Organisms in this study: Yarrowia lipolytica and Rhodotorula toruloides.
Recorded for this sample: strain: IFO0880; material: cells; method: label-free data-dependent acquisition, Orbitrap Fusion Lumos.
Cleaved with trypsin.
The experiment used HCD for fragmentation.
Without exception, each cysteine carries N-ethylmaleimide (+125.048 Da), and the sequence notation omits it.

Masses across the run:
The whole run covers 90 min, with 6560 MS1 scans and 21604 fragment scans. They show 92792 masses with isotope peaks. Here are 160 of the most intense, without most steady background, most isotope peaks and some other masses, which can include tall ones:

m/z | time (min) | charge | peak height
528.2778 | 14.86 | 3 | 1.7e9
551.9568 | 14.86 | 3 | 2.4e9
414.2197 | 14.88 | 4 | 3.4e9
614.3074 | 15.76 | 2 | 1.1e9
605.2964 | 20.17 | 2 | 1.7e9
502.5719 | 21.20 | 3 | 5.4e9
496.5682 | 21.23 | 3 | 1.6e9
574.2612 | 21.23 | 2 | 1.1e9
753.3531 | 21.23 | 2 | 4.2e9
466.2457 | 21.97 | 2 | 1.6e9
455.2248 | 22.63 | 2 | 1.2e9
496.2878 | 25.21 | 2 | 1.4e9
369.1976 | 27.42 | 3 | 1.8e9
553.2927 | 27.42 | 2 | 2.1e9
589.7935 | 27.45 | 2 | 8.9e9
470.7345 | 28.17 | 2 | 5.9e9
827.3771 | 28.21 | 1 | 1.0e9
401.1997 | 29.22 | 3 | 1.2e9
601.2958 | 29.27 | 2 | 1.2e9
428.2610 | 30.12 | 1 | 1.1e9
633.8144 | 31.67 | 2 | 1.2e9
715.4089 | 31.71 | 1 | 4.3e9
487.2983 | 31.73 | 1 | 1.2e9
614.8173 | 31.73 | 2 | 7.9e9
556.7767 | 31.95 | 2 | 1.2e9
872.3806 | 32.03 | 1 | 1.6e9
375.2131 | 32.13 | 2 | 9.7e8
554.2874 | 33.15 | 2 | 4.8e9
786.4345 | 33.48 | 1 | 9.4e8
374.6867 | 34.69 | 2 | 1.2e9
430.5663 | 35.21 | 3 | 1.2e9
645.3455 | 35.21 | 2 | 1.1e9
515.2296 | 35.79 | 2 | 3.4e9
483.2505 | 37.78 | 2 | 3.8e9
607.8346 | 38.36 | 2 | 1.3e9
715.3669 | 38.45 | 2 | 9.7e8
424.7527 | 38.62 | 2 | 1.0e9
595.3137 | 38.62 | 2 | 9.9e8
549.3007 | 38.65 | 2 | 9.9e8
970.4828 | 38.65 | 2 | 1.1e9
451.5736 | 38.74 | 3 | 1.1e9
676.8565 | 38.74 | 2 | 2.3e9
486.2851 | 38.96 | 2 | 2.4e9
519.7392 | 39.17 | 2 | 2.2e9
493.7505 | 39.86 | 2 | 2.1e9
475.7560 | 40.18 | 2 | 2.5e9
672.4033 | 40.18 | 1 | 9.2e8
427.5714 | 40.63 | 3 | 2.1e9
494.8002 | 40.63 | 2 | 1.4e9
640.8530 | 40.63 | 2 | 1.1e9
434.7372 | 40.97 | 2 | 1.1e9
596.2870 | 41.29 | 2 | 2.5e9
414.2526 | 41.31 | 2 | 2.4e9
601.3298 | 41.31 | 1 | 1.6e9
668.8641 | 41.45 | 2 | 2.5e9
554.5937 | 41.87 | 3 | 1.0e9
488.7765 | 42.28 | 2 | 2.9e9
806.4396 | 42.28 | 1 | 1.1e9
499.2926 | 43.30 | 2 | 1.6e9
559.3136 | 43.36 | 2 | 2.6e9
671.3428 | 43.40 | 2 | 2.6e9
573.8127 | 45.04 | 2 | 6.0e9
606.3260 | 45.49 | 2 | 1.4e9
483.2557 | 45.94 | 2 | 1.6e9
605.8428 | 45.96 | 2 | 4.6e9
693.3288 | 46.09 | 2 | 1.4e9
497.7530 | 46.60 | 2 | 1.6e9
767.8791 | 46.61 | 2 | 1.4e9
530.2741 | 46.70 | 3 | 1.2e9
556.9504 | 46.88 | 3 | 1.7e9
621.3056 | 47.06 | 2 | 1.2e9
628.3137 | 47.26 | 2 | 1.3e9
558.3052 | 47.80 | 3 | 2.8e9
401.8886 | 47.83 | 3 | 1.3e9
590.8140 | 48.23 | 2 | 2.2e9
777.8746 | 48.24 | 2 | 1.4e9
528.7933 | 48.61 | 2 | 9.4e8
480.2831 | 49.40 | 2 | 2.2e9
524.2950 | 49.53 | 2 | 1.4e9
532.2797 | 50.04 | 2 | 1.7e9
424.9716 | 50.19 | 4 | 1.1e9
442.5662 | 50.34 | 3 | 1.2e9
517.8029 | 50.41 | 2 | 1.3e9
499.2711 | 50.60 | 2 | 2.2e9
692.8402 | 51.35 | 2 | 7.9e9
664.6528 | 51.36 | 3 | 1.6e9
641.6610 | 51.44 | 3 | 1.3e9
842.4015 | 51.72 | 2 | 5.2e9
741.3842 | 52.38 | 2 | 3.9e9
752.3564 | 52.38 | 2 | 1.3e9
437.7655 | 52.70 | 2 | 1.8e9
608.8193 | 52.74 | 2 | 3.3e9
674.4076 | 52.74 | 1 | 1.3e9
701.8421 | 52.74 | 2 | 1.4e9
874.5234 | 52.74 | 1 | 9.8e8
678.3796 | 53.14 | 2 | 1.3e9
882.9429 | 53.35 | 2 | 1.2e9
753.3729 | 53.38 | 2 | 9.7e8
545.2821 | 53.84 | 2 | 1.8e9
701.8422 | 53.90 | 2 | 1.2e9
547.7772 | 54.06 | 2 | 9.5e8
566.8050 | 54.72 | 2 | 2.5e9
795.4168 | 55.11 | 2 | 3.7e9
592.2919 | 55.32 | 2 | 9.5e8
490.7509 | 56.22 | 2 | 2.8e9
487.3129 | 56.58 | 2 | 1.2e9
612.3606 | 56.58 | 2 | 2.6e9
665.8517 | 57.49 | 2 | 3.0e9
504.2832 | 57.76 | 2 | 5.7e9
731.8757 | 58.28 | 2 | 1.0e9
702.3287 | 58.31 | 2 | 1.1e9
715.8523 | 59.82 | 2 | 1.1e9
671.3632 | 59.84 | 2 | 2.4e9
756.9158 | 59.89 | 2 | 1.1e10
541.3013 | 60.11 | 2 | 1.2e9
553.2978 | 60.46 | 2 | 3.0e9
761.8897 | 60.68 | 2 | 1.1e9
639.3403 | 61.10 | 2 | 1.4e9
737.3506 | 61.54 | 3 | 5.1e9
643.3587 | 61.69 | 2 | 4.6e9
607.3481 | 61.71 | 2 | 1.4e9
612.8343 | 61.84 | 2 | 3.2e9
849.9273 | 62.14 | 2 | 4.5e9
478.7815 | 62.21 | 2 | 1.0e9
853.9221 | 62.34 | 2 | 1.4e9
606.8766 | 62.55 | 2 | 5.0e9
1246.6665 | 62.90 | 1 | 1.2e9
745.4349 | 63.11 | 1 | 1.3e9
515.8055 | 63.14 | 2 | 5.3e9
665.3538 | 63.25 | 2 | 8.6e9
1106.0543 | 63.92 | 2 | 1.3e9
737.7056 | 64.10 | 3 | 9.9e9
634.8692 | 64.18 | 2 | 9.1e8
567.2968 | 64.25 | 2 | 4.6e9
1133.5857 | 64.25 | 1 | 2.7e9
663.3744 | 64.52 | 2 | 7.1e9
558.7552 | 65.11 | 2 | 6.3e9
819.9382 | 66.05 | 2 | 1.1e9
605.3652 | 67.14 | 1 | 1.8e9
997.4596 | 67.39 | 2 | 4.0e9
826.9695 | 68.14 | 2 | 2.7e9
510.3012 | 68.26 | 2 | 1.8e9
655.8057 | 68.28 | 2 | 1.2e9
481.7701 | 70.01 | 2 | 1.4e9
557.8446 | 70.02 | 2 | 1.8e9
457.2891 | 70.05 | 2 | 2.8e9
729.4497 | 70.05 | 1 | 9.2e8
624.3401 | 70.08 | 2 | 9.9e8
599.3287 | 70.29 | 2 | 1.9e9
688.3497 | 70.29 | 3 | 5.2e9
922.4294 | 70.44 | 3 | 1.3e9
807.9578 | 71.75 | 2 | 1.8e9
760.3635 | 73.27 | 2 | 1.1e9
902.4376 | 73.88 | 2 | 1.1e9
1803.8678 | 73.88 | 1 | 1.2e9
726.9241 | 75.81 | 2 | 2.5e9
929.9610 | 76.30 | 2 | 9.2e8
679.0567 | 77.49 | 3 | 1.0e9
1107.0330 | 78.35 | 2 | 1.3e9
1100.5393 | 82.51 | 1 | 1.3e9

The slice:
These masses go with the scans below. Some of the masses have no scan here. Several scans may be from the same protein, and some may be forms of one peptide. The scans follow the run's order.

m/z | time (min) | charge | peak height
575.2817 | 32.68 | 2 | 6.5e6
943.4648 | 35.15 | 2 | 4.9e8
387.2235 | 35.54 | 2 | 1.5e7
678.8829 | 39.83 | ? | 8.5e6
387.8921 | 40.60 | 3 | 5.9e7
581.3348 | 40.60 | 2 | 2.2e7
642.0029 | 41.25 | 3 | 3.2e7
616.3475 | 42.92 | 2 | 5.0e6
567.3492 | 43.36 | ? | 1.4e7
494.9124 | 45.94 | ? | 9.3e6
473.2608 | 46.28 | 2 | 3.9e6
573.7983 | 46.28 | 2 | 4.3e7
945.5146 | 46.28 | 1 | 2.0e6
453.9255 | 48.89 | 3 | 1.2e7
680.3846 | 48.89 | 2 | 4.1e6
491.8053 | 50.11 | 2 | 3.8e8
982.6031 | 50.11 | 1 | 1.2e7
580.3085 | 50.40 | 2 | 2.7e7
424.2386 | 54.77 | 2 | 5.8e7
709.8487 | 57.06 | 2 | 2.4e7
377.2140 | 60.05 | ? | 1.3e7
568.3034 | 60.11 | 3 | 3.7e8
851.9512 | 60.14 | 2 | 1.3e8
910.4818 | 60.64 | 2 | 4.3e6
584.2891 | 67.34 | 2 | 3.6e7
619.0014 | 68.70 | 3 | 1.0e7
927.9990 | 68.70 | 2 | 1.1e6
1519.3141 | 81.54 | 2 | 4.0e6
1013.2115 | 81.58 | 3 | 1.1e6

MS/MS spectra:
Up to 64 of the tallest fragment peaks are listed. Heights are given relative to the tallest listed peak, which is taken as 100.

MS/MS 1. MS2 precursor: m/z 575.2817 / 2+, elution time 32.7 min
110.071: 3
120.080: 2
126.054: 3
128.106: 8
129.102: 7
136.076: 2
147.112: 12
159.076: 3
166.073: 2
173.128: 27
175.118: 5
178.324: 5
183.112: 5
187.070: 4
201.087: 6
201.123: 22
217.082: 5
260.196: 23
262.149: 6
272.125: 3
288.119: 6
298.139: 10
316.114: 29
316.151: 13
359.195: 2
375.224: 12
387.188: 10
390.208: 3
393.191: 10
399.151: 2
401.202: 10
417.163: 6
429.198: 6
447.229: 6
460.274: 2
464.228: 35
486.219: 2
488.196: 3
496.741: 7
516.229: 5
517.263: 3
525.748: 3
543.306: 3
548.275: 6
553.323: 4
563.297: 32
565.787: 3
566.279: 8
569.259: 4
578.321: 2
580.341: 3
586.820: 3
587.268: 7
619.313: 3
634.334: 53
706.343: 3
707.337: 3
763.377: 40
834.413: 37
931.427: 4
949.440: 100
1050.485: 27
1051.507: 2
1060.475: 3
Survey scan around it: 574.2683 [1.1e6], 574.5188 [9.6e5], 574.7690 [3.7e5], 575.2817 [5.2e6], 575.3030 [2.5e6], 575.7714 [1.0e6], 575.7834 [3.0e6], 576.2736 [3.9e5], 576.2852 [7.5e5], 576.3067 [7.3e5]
Match: VTDAEAVAMSR (0.99)
Peak assignments:
175.118 y1
262.149 y2
393.191 y3
464.228 y4
563.297 y5
634.334 y6
763.377 y7
834.413 y8
949.440 y9
1050.485 y10
525.748 y10²⁺
201.123 b2
316.151 b3
387.188 b4
516.229 b5
587.268 b6
931.427 y9-H2O
183.112 b2-H2O
298.139 b3-H2O
569.259 b6-H2O
173.128 a2
359.195 a4
566.279 p-H2O²⁺
159.076 DA-CO internal
187.070 DA internal
201.087 AE internal
217.082 TD internal
272.125 AEA internal
288.119 TDA internal
316.114 DAE internal
417.163 TDAE internal

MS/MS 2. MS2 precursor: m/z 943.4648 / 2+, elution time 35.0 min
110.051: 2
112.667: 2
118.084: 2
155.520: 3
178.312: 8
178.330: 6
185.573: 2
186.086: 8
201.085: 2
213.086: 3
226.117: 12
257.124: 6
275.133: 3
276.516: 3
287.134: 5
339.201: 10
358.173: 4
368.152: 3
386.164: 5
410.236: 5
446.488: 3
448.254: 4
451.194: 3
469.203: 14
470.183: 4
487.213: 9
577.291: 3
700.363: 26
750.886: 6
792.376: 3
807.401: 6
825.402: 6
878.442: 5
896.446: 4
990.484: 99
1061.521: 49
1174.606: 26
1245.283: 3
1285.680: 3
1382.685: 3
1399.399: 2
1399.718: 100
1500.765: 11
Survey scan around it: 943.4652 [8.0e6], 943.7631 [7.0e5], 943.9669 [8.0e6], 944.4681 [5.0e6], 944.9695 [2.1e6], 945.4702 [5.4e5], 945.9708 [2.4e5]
Match: EAGQTPQLAPTQSETTAR (0.99)
Peak assignments:
448.254 y4
577.291 y5
792.376 y7
990.484 y9
1061.521 y10
1174.606 y11
1399.718 y13
700.363 y13²⁺
1500.765 y14
750.886 y14²⁺
201.085 b2
386.164 b4
487.213 b5
825.402 b8
896.446 b9
1382.685 y13-NH3
368.152 b4-H2O
469.203 b5-H2O
470.183 b5-NH3
807.401 b8-H2O
878.442 b9-H2O
358.173 a4
186.086 GQ internal
226.117 PQ internal
257.124 AGQ internal
287.134 GQT internal
339.201 PQL internal
410.236 PQLA internal

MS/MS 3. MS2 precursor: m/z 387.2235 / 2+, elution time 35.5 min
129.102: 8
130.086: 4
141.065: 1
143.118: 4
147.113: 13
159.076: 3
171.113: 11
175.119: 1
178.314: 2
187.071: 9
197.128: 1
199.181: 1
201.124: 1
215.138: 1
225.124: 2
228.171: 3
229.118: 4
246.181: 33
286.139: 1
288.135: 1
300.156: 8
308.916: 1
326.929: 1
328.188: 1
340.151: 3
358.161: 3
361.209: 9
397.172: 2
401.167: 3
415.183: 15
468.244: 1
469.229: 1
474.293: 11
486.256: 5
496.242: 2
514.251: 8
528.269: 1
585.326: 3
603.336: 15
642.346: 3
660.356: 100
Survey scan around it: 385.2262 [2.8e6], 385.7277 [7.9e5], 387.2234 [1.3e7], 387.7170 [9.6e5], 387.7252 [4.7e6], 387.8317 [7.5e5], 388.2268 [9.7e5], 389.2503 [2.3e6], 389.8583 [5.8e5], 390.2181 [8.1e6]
Match: IGELDVK (0.75); alternatively LGEIDVK (0.20)
Peak assignments (best match):
147.113 y1
246.181 y2
361.209 y3
474.293 y4
603.336 y5
660.356 y6
171.113 b2
300.156 b3
528.269 b5
129.102 y1-H2O
130.086 y1-NH3
228.171 y2-H2O
585.326 y5-H2O
642.346 y6-H2O
143.118 a2
159.076 GE-CO internal
187.071 GE internal
201.124 LD-CO internal
229.118 LD internal
328.188 LDV internal
340.151 ELD-H2O internal
358.161 ELD internal
415.183 GELD internal

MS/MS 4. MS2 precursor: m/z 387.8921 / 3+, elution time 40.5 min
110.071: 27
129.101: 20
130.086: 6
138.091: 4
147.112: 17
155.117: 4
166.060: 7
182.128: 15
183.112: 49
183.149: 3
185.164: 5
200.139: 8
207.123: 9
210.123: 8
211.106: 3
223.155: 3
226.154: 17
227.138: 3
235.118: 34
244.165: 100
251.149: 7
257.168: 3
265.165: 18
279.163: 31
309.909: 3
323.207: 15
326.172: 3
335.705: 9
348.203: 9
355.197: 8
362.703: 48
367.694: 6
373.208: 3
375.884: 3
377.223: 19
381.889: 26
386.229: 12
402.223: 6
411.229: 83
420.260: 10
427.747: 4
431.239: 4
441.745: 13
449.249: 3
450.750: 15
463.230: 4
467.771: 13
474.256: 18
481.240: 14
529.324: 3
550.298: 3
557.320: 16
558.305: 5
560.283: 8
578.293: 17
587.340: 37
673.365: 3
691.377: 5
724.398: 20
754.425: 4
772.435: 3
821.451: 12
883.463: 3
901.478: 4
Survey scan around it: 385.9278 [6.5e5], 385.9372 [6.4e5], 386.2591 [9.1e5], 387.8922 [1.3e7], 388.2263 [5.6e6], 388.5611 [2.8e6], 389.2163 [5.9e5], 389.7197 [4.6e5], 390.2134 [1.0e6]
Match: QVLPHLTEPK (0.99)
Peak assignments:
147.112 y1
244.165 y2
373.208 y3
474.256 y4
587.340 y5
724.398 y6
362.703 y6²⁺
821.451 y7
411.229 y7²⁺
467.771 y8²⁺
129.101 y1-H2O
130.086 y1-NH3
226.154 y2-H2O
227.138 y2-NH3
355.197 y3-H2O
402.223 y7-H2O²⁺
210.123 b2-H2O
211.106 b2-NH3
323.207 b3-H2O
420.260 b4-H2O
557.320 b5-H2O
558.305 b5-NH3
279.163 b5-H2O²⁺
335.705 b6-H2O²⁺
772.435 b7-NH3
386.229 b7-H2O²⁺
901.478 b8-NH3
450.750 b8-H2O²⁺
200.139 a2
381.889 p-H2O³⁺
207.123 PH-CO internal
223.155 HL-CO internal
235.118 PH internal
251.149 HL internal
348.203 LPH internal
449.249 PHLT internal
481.240 HLTE internal
578.293 PHLTE internal
110.071 immonium H

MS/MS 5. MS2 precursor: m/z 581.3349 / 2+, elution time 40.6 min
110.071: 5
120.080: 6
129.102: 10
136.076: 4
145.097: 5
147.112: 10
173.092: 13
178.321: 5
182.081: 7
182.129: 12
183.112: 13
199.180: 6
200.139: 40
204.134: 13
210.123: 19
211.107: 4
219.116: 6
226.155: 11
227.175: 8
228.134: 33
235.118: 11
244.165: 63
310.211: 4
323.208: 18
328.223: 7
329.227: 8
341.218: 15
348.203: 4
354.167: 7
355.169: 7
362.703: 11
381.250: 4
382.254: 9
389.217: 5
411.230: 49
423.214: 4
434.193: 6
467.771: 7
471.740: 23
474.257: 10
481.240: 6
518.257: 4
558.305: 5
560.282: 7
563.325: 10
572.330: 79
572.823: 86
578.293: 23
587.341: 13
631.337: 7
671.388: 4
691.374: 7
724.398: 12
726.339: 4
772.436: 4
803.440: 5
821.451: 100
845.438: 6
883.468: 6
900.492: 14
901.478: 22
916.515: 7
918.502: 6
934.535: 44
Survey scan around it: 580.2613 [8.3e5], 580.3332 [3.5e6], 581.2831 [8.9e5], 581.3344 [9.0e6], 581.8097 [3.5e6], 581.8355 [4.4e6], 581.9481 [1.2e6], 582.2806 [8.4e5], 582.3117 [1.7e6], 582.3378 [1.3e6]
The same neutral mass as scan 4, at another charge and at about the same time. Recurring here: scan 4's y2, y4, y5, y6, y6²⁺, y7, y7²⁺ and y8²⁺.
Match: QVLPHLTEPK (0.99)
Peak assignments:
147.112 y1
244.165 y2
474.257 y4
587.341 y5
724.398 y6
362.703 y6²⁺
821.451 y7
411.230 y7²⁺
934.535 y8
467.771 y8²⁺
228.134 b2
341.218 b3
918.502 b8
129.102 y1-H2O
226.155 y2-H2O
803.440 y7-H2O
210.123 b2-H2O
211.107 b2-NH3
323.208 b3-H2O
558.305 b5-NH3
671.388 b6-NH3
772.436 b7-NH3
900.492 b8-H2O
901.478 b8-NH3
200.139 a2
572.330 p-H2O²⁺
572.823 p-NH3²⁺
235.118 PH internal
310.211 VLP internal
348.203 LPH internal
481.240 HLTE internal
578.293 PHLTE internal
110.071 immonium H

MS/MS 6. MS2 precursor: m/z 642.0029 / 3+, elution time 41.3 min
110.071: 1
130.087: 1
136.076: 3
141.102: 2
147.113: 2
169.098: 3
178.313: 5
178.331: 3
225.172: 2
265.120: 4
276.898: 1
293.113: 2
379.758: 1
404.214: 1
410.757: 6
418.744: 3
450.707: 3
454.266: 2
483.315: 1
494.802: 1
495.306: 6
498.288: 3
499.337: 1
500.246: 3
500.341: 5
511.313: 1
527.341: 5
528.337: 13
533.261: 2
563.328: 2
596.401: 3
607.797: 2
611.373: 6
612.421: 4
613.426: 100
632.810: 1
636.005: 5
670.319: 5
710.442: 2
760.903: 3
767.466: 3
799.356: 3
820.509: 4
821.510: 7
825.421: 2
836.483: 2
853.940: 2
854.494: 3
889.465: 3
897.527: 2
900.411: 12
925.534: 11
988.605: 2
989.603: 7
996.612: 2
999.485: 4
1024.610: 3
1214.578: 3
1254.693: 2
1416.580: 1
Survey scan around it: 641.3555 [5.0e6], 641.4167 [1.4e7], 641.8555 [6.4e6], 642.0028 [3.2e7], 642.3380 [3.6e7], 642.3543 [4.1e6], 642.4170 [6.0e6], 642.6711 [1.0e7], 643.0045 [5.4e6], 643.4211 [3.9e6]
Match: RPMIIVGSAVTEHEEGAK (0.99)
Peak assignments:
147.113 y1
404.214 y4
533.261 y5
670.319 y6
799.356 y7
900.411 y8
450.707 y8²⁺
999.485 y9
500.246 y9²⁺
1214.578 y12
607.797 y12²⁺
498.288 b4
611.373 b5
710.442 b6
767.466 b7
854.494 b8
925.534 b9
1024.610 b10
563.328 b11²⁺
1254.693 b12
760.903 b14²⁺
825.421 b15²⁺
853.940 b16²⁺
889.465 b17²⁺
130.087 y1-NH3
836.483 b8-H2O
418.744 b8-H2O²⁺
454.266 b9-H2O²⁺
996.612 a10
636.005 p-H2O³⁺
110.071 immonium H

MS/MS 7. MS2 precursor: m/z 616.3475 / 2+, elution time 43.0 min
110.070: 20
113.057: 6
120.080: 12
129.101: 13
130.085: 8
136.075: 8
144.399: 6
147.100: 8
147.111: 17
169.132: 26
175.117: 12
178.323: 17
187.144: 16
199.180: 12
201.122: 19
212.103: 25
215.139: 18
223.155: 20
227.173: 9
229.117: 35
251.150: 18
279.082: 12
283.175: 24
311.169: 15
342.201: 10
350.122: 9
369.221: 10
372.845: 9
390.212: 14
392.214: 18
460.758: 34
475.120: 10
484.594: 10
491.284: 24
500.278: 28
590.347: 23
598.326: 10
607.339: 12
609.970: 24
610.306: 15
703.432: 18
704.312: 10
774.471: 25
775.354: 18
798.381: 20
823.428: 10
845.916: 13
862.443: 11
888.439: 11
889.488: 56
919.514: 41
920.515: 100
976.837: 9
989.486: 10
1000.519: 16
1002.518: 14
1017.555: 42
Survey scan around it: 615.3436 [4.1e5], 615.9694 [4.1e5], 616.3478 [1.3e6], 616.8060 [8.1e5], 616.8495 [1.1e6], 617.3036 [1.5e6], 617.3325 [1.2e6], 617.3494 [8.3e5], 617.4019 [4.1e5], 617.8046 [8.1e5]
Match: LTQDALVVASSK (0.99)
Peak assignments:
147.111 y1
392.214 y4
491.284 y5
590.347 y6
703.432 y7
774.471 y8
889.488 y9
1017.555 y10
215.139 b2
129.101 y1-H2O
130.085 y1-NH3
1000.519 y10-NH3
500.278 y10-H2O²⁺
187.144 a2
607.339 p-H2O²⁺

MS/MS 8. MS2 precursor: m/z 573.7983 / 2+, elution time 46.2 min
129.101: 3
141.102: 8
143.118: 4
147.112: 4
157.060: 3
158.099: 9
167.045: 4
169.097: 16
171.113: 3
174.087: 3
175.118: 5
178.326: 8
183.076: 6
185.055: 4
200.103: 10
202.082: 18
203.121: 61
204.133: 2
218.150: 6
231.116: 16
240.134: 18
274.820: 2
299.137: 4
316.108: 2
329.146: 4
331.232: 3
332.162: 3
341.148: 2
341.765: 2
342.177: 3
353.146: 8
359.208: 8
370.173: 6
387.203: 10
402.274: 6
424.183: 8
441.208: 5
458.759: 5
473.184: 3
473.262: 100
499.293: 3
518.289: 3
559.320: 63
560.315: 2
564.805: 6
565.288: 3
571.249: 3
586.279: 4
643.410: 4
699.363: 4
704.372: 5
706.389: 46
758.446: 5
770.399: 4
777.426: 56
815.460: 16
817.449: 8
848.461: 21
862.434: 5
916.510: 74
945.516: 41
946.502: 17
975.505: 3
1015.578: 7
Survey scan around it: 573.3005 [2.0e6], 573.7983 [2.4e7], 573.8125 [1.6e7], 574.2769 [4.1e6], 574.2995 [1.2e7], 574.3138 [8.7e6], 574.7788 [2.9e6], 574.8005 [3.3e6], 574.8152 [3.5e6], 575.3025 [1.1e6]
Match: SNPAAFPSSLR (0.99)
Peak assignments:
175.118 y1
559.320 y5
706.389 y6
777.426 y7
848.461 y8
945.516 y9
473.262 y9²⁺
202.082 b2
299.137 b3
370.173 b4
441.208 b5
185.055 b2-NH3
353.146 b4-NH3
424.183 b5-NH3
571.249 b6-NH3
174.087 a2
342.177 a4
565.288 p-NH3²⁺
141.102 PA-CO internal
169.097 PA internal
240.134 PAA internal
387.203 PAAF internal
Likely also present: MVTGDQLAIAK, charge 2, m/z 573.81; its peaks: y1 147.112, y2 218.150, b2 231.116, y3 331.232, b3 332.162, y4 402.274, y6 643.410, y7 758.446, y8 815.460, y9 916.510, y10 1015.578

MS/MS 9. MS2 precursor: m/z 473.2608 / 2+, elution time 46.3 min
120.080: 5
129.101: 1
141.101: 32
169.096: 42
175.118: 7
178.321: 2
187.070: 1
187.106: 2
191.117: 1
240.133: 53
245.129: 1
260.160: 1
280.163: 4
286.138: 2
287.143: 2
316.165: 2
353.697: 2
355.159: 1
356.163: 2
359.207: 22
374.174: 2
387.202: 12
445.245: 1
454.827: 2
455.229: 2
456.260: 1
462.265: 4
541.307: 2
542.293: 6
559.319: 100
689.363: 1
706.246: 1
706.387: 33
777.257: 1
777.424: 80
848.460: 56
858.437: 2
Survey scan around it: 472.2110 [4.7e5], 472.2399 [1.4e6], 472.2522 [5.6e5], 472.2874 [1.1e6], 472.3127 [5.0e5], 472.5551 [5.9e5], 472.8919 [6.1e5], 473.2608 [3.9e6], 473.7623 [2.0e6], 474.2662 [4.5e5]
Against scan 8, this peptide measures about 201.08 Da lighter. The two peak together, so the shorter may have broken off the longer in the ion source. The peaks in common include scan 8's y1, y5, y6, y7 and y8. Moved by the same mass: scan 8's b4 to 169.096 (b2 here), b5 to 240.133 (b3 here).
Match: PAAFPSSLR (0.99)
Peak assignments:
175.118 y1
462.265 y4
559.319 y5
280.163 y5²⁺
706.387 y6
353.697 y6²⁺
777.424 y7
848.460 y8
169.096 b2
240.133 b3
387.202 b4
541.307 y5-H2O
542.293 y5-NH3
689.363 y6-NH3
141.101 a2
359.207 a4
245.129 FP internal
316.165 AFP internal
120.080 immonium F

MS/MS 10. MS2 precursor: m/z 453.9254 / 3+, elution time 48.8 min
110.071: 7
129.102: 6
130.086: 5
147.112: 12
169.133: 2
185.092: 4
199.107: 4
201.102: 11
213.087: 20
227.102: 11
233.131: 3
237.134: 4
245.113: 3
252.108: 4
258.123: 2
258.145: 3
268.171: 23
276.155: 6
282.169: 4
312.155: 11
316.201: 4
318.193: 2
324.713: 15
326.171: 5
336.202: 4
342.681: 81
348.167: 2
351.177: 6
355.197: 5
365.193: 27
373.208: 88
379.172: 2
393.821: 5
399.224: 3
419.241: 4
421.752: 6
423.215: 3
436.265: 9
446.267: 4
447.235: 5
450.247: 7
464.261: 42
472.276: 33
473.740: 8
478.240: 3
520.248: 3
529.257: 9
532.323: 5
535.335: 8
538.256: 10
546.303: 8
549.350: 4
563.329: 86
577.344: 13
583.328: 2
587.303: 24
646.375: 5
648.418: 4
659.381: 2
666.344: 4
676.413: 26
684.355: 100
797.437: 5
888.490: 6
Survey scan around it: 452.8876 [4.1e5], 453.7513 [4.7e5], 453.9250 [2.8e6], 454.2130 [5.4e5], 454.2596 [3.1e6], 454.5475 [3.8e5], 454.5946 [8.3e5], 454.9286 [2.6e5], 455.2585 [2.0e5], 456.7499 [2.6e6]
Match: LNHVVLPDVPEK (0.99)
Peak assignments:
147.112 y1
276.155 y2
373.208 y3
472.276 y4
587.303 y5
684.355 y6
342.681 y6²⁺
797.437 y7
399.224 y7²⁺
365.193 b3
464.261 b4
563.329 b5
282.169 b5²⁺
676.413 b6
888.490 b8
129.102 y1-H2O
130.086 y1-NH3
258.145 y2-H2O
355.197 y3-H2O
666.344 y6-H2O
348.167 b3-NH3
447.235 b4-NH3
546.303 b5-NH3
659.381 b6-NH3
436.265 a4
535.335 a5
648.418 a6
185.092 PD-CO internal
199.107 PE-CO internal
213.087 PD internal
227.102 PE internal
237.134 HV internal
252.108 NH internal
312.155 PDV internal
326.171 LPD internal
336.202 HVV internal
351.177 NHV internal
450.247 NHVV internal
110.071 immonium H

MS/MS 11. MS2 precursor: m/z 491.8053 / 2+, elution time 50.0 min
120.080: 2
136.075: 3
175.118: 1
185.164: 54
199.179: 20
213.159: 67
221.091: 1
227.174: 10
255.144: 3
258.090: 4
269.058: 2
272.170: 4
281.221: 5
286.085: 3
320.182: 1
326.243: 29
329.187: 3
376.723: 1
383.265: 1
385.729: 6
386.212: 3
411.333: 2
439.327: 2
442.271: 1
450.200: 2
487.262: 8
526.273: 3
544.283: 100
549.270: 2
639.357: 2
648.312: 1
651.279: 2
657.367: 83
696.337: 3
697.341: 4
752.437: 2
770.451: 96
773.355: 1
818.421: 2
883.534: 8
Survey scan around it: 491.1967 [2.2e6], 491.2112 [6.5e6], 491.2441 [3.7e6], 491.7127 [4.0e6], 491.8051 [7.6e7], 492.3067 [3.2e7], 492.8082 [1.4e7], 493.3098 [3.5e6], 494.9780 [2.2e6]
Match: VLLIGTNPR (0.99)
Peak assignments:
175.118 y1
272.170 y2
386.212 y3
487.262 y4
544.283 y5
657.367 y6
329.187 y6²⁺
770.451 y7
385.729 y7²⁺
883.534 y8
442.271 y8²⁺
213.159 b2
326.243 b3
439.327 b4
255.144 y2-NH3
526.273 y5-H2O
639.357 y6-H2O
320.182 y6-H2O²⁺
752.437 y7-H2O
376.723 y7-H2O²⁺
185.164 a2
411.333 a4
199.179 LL-CO internal
227.174 LL internal

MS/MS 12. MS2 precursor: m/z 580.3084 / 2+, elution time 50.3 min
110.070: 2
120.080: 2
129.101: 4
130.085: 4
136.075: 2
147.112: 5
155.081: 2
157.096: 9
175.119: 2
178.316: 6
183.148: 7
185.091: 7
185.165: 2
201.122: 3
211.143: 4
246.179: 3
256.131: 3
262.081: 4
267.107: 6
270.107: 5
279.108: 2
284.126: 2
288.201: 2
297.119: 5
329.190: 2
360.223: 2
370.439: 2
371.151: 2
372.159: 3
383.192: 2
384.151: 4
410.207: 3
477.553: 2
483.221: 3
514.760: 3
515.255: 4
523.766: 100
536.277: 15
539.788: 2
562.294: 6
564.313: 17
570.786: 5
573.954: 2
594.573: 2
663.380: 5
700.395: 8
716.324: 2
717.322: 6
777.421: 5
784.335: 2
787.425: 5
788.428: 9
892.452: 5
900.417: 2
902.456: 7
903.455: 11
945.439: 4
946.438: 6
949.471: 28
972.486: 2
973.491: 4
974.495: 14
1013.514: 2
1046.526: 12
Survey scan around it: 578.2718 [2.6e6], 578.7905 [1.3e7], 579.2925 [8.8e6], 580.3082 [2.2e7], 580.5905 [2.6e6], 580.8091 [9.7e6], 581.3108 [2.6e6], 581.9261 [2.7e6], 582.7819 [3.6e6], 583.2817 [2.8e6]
Match: unassigned

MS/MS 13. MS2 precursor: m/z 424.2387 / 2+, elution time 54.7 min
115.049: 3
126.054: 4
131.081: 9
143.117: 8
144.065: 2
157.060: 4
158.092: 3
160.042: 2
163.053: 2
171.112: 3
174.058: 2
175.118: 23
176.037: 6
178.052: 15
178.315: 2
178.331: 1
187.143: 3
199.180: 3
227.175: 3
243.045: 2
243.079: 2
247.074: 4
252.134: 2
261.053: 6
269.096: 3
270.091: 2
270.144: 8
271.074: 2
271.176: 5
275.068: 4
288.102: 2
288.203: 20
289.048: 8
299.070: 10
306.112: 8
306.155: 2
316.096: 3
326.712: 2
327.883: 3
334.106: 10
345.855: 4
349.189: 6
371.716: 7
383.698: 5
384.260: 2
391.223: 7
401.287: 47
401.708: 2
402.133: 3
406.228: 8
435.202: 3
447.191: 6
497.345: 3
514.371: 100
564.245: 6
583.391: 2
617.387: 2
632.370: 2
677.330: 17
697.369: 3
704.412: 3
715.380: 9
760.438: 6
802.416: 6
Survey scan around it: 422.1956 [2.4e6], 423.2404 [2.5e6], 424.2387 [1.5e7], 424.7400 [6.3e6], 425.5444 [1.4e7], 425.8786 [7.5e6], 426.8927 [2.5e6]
Match: MDSLLIR (0.80); alternatively none of these (0.20)
Peak assignments:
175.118 y1
288.203 y2
401.287 y3
514.371 y4
247.074 b2
334.106 b3
447.191 b4
158.092 y1-NH3
271.176 y2-NH3
384.260 y3-NH3
497.345 y4-NH3
583.391 y5-H2O
316.096 b3-H2O
306.112 a3
199.180 LL-CO internal
227.175 LL internal

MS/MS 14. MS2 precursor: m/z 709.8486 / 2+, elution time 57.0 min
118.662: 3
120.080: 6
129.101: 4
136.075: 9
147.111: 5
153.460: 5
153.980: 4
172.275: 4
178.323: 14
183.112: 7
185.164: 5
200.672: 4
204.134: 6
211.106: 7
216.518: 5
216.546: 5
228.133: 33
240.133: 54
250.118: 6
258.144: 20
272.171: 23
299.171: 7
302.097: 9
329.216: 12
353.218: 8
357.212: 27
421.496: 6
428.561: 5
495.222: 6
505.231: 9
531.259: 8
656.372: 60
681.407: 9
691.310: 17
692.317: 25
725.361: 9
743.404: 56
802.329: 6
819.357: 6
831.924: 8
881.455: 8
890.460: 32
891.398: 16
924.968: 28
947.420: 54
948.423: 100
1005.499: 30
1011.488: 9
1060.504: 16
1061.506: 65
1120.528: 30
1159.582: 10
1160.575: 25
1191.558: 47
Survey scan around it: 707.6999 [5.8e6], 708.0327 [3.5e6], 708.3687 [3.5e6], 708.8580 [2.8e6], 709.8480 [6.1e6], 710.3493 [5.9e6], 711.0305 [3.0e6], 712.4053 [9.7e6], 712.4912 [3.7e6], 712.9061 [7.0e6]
Match: LNADDFSPSSIPR (0.99)
Peak assignments:
272.171 y2
656.372 y6
743.404 y7
1005.499 y9
1120.528 y10
1191.558 y11
228.133 b2
299.171 b3
211.106 b2-NH3
302.097 ADD internal
120.080 immonium F

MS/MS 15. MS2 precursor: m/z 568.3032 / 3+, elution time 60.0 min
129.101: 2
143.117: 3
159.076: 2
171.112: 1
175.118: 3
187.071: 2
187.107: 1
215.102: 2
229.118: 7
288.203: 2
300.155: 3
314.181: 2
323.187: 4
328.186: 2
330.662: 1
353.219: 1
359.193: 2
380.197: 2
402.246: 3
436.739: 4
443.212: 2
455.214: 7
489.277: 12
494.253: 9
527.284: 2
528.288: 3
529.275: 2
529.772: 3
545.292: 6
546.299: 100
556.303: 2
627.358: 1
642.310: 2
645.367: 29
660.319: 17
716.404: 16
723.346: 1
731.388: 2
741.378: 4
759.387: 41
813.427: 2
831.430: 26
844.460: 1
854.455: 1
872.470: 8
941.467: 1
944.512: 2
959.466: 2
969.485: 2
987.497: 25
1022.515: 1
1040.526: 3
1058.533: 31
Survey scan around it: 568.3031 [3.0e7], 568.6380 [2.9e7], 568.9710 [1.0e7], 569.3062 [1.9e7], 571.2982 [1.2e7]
Match: KTESVDVLDAVGSNIR (0.99)
Peak assignments:
175.118 y1
288.203 y2
402.246 y3
489.277 y4
546.299 y5
645.367 y6
323.187 y6²⁺
716.404 y7
831.430 y8
944.512 y9
359.193 b3
545.292 b5
660.319 b6
330.662 b6²⁺
759.387 b7
380.197 b7²⁺
872.470 b8
436.739 b8²⁺
987.497 b9
494.253 b9²⁺
1058.533 b10
529.772 b10²⁺
528.288 y5-H2O
529.275 y5-NH3
627.358 y6-H2O
314.181 y6-H2O²⁺
813.427 y8-H2O
215.102 b4-NH3²⁺
527.284 b5-H2O
642.310 b6-H2O
741.378 b7-H2O
854.455 b8-H2O
969.485 b9-H2O
1040.526 b10-H2O
731.388 a7
143.117 AV-CO internal
159.076 DA-CO internal
171.112 AV internal
187.071 DA internal
187.107 SV internal
229.118 LD internal
300.155 LDA internal
328.186 DVL internal
443.212 DVLD internal

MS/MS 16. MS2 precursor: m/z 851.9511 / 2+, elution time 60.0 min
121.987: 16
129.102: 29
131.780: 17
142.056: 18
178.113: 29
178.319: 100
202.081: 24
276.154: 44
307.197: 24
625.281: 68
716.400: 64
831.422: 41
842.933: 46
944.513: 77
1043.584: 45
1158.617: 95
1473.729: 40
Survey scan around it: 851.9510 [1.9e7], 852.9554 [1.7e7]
Same neutral mass as scan 15, in a different charge state and at about the same time. Shared peaks include that scan's y7, y8 and y9.
Match: KTESVDVLDAVGSNIR (0.90)
Peak assignments:
716.400 y7
831.422 y8
944.513 y9
1043.584 y10
1158.617 y11
1473.729 y14
842.933 p-H2O²⁺
202.081 SN internal

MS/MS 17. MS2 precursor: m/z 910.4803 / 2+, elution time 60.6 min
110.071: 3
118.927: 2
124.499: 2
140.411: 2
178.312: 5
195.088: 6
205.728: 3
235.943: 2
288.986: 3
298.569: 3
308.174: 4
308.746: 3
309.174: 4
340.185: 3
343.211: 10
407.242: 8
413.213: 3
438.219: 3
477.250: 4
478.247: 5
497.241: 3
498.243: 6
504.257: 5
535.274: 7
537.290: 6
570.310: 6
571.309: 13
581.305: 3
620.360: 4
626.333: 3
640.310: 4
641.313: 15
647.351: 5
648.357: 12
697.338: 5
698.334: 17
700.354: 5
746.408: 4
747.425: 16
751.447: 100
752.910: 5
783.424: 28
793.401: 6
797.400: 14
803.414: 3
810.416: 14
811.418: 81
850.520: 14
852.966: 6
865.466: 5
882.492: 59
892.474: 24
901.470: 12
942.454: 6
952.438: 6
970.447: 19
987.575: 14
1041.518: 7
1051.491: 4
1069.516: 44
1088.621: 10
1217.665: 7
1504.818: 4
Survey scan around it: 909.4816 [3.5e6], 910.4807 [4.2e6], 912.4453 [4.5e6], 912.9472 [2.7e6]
Match: DSISSLETHVPPTLPAR (0.99)
Peak assignments:
343.211 y3
751.447 y7
850.520 y8
987.575 y9
1088.621 y10
1217.665 y11
1504.818 y14
752.910 y14²⁺
852.966 y16²⁺
970.447 b9
1069.516 b10
952.438 b9-H2O
942.454 a9
1041.518 a10
901.470 p-H2O²⁺
110.071 immonium H

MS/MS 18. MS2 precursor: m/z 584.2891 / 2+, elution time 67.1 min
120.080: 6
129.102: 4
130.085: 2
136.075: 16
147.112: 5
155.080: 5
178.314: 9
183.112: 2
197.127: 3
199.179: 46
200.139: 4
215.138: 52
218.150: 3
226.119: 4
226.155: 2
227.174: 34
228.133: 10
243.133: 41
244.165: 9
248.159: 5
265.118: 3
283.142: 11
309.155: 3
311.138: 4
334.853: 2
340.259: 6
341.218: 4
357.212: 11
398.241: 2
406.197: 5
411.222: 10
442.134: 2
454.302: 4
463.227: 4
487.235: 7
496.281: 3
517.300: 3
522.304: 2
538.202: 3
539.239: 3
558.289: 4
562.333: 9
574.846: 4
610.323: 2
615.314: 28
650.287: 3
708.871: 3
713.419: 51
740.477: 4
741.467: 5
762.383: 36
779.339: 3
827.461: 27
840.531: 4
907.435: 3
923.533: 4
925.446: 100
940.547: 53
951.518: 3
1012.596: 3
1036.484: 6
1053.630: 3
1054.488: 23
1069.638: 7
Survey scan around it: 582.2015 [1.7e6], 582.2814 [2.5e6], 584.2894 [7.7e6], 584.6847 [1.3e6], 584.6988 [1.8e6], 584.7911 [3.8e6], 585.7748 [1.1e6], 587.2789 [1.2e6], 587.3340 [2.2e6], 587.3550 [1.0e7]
Match: LEYFGFYTK (0.99)
Peak assignments:
147.112 y1
248.159 y2
411.222 y3
558.289 y4
615.314 y5
762.383 y6
925.446 y7
463.227 y7²⁺
1054.488 y8
243.133 b2
406.197 b3
129.102 y1-H2O
130.085 y1-NH3
907.435 y7-H2O
1036.484 y8-H2O
215.138 a2
265.118 YT internal
283.142 YF-CO internal
311.138 YF internal
120.080 immonium F
136.075 immonium Y

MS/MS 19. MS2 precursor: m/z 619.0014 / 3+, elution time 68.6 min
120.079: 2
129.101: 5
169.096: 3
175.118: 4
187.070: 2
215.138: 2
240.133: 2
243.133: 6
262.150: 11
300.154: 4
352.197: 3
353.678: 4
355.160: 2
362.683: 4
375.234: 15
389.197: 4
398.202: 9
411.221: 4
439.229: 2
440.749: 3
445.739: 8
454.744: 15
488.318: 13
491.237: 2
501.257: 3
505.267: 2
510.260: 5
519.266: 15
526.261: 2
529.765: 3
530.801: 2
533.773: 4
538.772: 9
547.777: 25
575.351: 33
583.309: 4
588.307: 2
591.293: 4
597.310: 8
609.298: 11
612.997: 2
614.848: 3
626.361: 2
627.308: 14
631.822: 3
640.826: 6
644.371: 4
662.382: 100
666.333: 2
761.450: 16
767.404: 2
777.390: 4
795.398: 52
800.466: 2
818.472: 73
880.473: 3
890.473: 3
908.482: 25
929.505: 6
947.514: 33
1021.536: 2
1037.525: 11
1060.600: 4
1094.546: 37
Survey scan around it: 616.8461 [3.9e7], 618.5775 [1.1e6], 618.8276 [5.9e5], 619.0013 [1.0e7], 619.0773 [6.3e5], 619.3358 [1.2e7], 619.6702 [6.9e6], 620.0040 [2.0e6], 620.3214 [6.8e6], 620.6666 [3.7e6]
Match: TLHSSTPALEGVSSLLSR (0.99)
Peak assignments:
175.118 y1
262.150 y2
375.234 y3
488.318 y4
575.351 y5
662.382 y6
761.450 y7
818.472 y8
947.514 y9
1060.600 y10
530.801 y10²⁺
614.848 y12²⁺
215.138 b2
352.197 b3
439.229 b4
526.261 b5
627.308 b6
362.683 b7²⁺
795.398 b8
398.202 b8²⁺
908.482 b9
454.744 b9²⁺
1037.525 b10
519.266 b10²⁺
1094.546 b11
547.777 b11²⁺
597.310 b12²⁺
640.826 b13²⁺
644.371 y6-H2O
800.466 y8-H2O
929.505 y9-H2O
609.298 b6-H2O
353.678 b7-H2O²⁺
777.390 b8-H2O
389.197 b8-H2O²⁺
890.473 b9-H2O
445.739 b9-H2O²⁺
510.260 b10-H2O²⁺
538.772 b11-H2O²⁺
588.307 b12-H2O²⁺
631.822 b13-H2O²⁺
767.404 a8
612.997 p-H2O³⁺
169.096 PA internal
187.070 EG internal
243.133 LE internal
300.154 LEG internal
411.221 PALE internal

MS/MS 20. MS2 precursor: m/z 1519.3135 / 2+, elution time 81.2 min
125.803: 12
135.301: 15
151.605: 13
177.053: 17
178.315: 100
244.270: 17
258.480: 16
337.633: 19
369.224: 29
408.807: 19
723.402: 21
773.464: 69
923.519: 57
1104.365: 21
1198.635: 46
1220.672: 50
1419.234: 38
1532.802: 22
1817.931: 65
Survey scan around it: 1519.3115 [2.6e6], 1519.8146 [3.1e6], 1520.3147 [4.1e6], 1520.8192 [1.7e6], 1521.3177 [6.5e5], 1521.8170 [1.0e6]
Match: SLPLGSSPALPSLPTSPQSTSSTAPPPLPPR (0.90)
Peak assignments:
369.224 y3
773.464 y7
1532.802 y15
1198.635 y24²⁺
1419.234 y29²⁺
923.519 b10
1220.672 b13
1817.931 b19

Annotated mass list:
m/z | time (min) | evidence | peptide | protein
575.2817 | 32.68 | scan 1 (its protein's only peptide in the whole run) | VTDAEAVAMSR | cysteine synthase (A0A0K3CAU2) (rests on one peptide)
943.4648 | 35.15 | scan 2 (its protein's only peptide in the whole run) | EAGQTPQLAPTQSETTAR | FGENESH: predicted gene_3.244 protein (A0A0K3CBC3) (rests on one peptide)
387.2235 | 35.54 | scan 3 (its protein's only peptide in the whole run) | IGELDVK (I or L uncertain) | hydroxyacylglutathione hydrolase (A0A2T0ADD4) (rests on one peptide)
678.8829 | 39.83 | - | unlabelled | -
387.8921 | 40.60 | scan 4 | QVLPHLTEPK | Ribosome biogenesis protein Noc4 (A0A0K3CDE7)
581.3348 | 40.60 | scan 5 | QVLPHLTEPK | Ribosome biogenesis protein Noc4 (A0A0K3CDE7)
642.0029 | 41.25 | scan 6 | RPMIIVGSAVTEHEEGAK | NADH-ubiquinone oxidoreductase 78 kDa subunit, mitochondrial (A0A0K3CAL9)
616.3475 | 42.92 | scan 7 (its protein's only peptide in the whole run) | LTQDALVVASSK | Mind kinetochore complex component Nnf1 (A0A2T0A223) (rests on one peptide)
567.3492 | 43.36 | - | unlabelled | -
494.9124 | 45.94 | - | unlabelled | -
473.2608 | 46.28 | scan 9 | PAAFPSSLR | DNA-directed RNA polymerase subunit (A0A061BHS0)
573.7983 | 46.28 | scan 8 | SNPAAFPSSLR | DNA-directed RNA polymerase subunit (A0A061BHS0)
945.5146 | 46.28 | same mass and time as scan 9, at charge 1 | PAAFPSSLR | DNA-directed RNA polymerase subunit (A0A061BHS0)
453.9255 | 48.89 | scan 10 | LNHVVLPDVPEK | BY PROTMAP: gi|472588017|gb|EMS25513.1| PH domain containing protein [Rhodosporidium toruloides NP11] gi|647401479|emb|CDR47744.1| RHTO0S15e01442g1_1 [Rhodosporidium toruloides] (A0A0K3CH19)
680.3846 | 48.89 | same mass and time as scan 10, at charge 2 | LNHVVLPDVPEK | BY PROTMAP: gi|472588017|gb|EMS25513.1| PH domain containing protein [Rhodosporidium toruloides NP11] gi|647401479|emb|CDR47744.1| RHTO0S15e01442g1_1 [Rhodosporidium toruloides] (A0A0K3CH19)
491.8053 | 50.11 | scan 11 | VLLIGTNPR | NADH-ubiquinone oxidoreductase 78 kDa subunit, mitochondrial (A0A0K3CAL9)
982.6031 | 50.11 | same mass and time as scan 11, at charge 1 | VLLIGTNPR | NADH-ubiquinone oxidoreductase 78 kDa subunit, mitochondrial (A0A0K3CAL9)
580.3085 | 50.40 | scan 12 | unlabelled | -
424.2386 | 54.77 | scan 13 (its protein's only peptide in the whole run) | MDSLLIR (uncertain) | Ras family-domain containing protein (A0A2T0A586), if the peptide is right (rests on one peptide)
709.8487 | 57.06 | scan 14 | LNADDFSPSSIPR | NADH-ubiquinone oxidoreductase 78 kDa subunit, mitochondrial (A0A0K3CAL9)
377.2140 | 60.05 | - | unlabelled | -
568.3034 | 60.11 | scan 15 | KTESVDVLDAVGSNIR | NADH-ubiquinone oxidoreductase 78 kDa subunit, mitochondrial (A0A0K3CAL9)
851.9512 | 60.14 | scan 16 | KTESVDVLDAVGSNIR | NADH-ubiquinone oxidoreductase 78 kDa subunit, mitochondrial (A0A0K3CAL9)
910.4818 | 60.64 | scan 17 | DSISSLETHVPPTLPAR | BY PROTMAP: gi|472588017|gb|EMS25513.1| PH domain containing protein [Rhodosporidium toruloides NP11] gi|647401479|emb|CDR47744.1| RHTO0S15e01442g1_1 [Rhodosporidium toruloides] (A0A0K3CH19)
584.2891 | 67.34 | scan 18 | LEYFGFYTK | Ribosome biogenesis protein Noc4 (A0A0K3CDE7)
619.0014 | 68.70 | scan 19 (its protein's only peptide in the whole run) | TLHSSTPALEGVSSLLSR | BY PROTMAP: gi|472585803|gb|EMS23345.1| inosine/uridine-preferring nucleoside hydrolase [Rhodosporidium toruloides NP11] gi|647395803|emb|CDR37513.1| RHTO0S02e15830g1_1 [Rhodosporidium toruloides] (A0A0K3CDE1) (rests on one peptide)
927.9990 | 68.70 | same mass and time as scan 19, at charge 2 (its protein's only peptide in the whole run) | TLHSSTPALEGVSSLLSR | BY PROTMAP: gi|472585803|gb|EMS23345.1| inosine/uridine-preferring nucleoside hydrolase [Rhodosporidium toruloides NP11] gi|647395803|emb|CDR37513.1| RHTO0S02e15830g1_1 [Rhodosporidium toruloides] (A0A0K3CDE1) (rests on one peptide)
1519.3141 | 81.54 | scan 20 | SLPLGSSPALPSLPTSPQSTSSTAPPPLPPR | BY PROTMAP: gi|472588017|gb|EMS25513.1| PH domain containing protein [Rhodosporidium toruloides NP11] gi|647401479|emb|CDR47744.1| RHTO0S15e01442g1_1 [Rhodosporidium toruloides] (A0A0K3CH19)
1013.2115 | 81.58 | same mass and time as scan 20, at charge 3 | SLPLGSSPALPSLPTSPQSTSSTAPPPLPPR | BY PROTMAP: gi|472588017|gb|EMS25513.1| PH domain containing protein [Rhodosporidium toruloides NP11] gi|647401479|emb|CDR47744.1| RHTO0S15e01442g1_1 [Rhodosporidium toruloides] (A0A0K3CH19)

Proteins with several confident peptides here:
- Scans 4, 5 and 18: 2 peptides of Ribosome biogenesis protein Noc4 (FGENESH: predicted gene_2.231, A0A0K3CDE7). These scans cover residues 385-394 and 427-435 of its 647 residues.
- Scans 6, 11, 14, 15 and 16: 4 peptides of NADH-ubiquinone oxidoreductase 78 kDa subunit, mitochondrial (FGENESH: predicted gene_3.235, A0A0K3CAL9). These scans cover residues 278-293, 434-442, 506-523 and 581-593 of its 778 residues.
- Scans 8 and 9: 2 peptides of DNA-directed RNA polymerase subunit (RHTO0S_27e01266g, A0A061BHS0). These scans cover residues 53-63 of its 126 residues.
- Scans 10, 17 and 20: 3 peptides of BY PROTMAP: gi|472588017|gb|EMS25513.1| PH domain containing protein [Rhodosporidium toruloides NP11] gi|647401479|emb|CDR47744.1| RHTO0S15e01442g1_1 [Rhodosporidium toruloides] (FGENESH: predicted gene_7.474, A0A0K3CH19). These scans cover residues 321-332 and 541-588 of its 855 residues.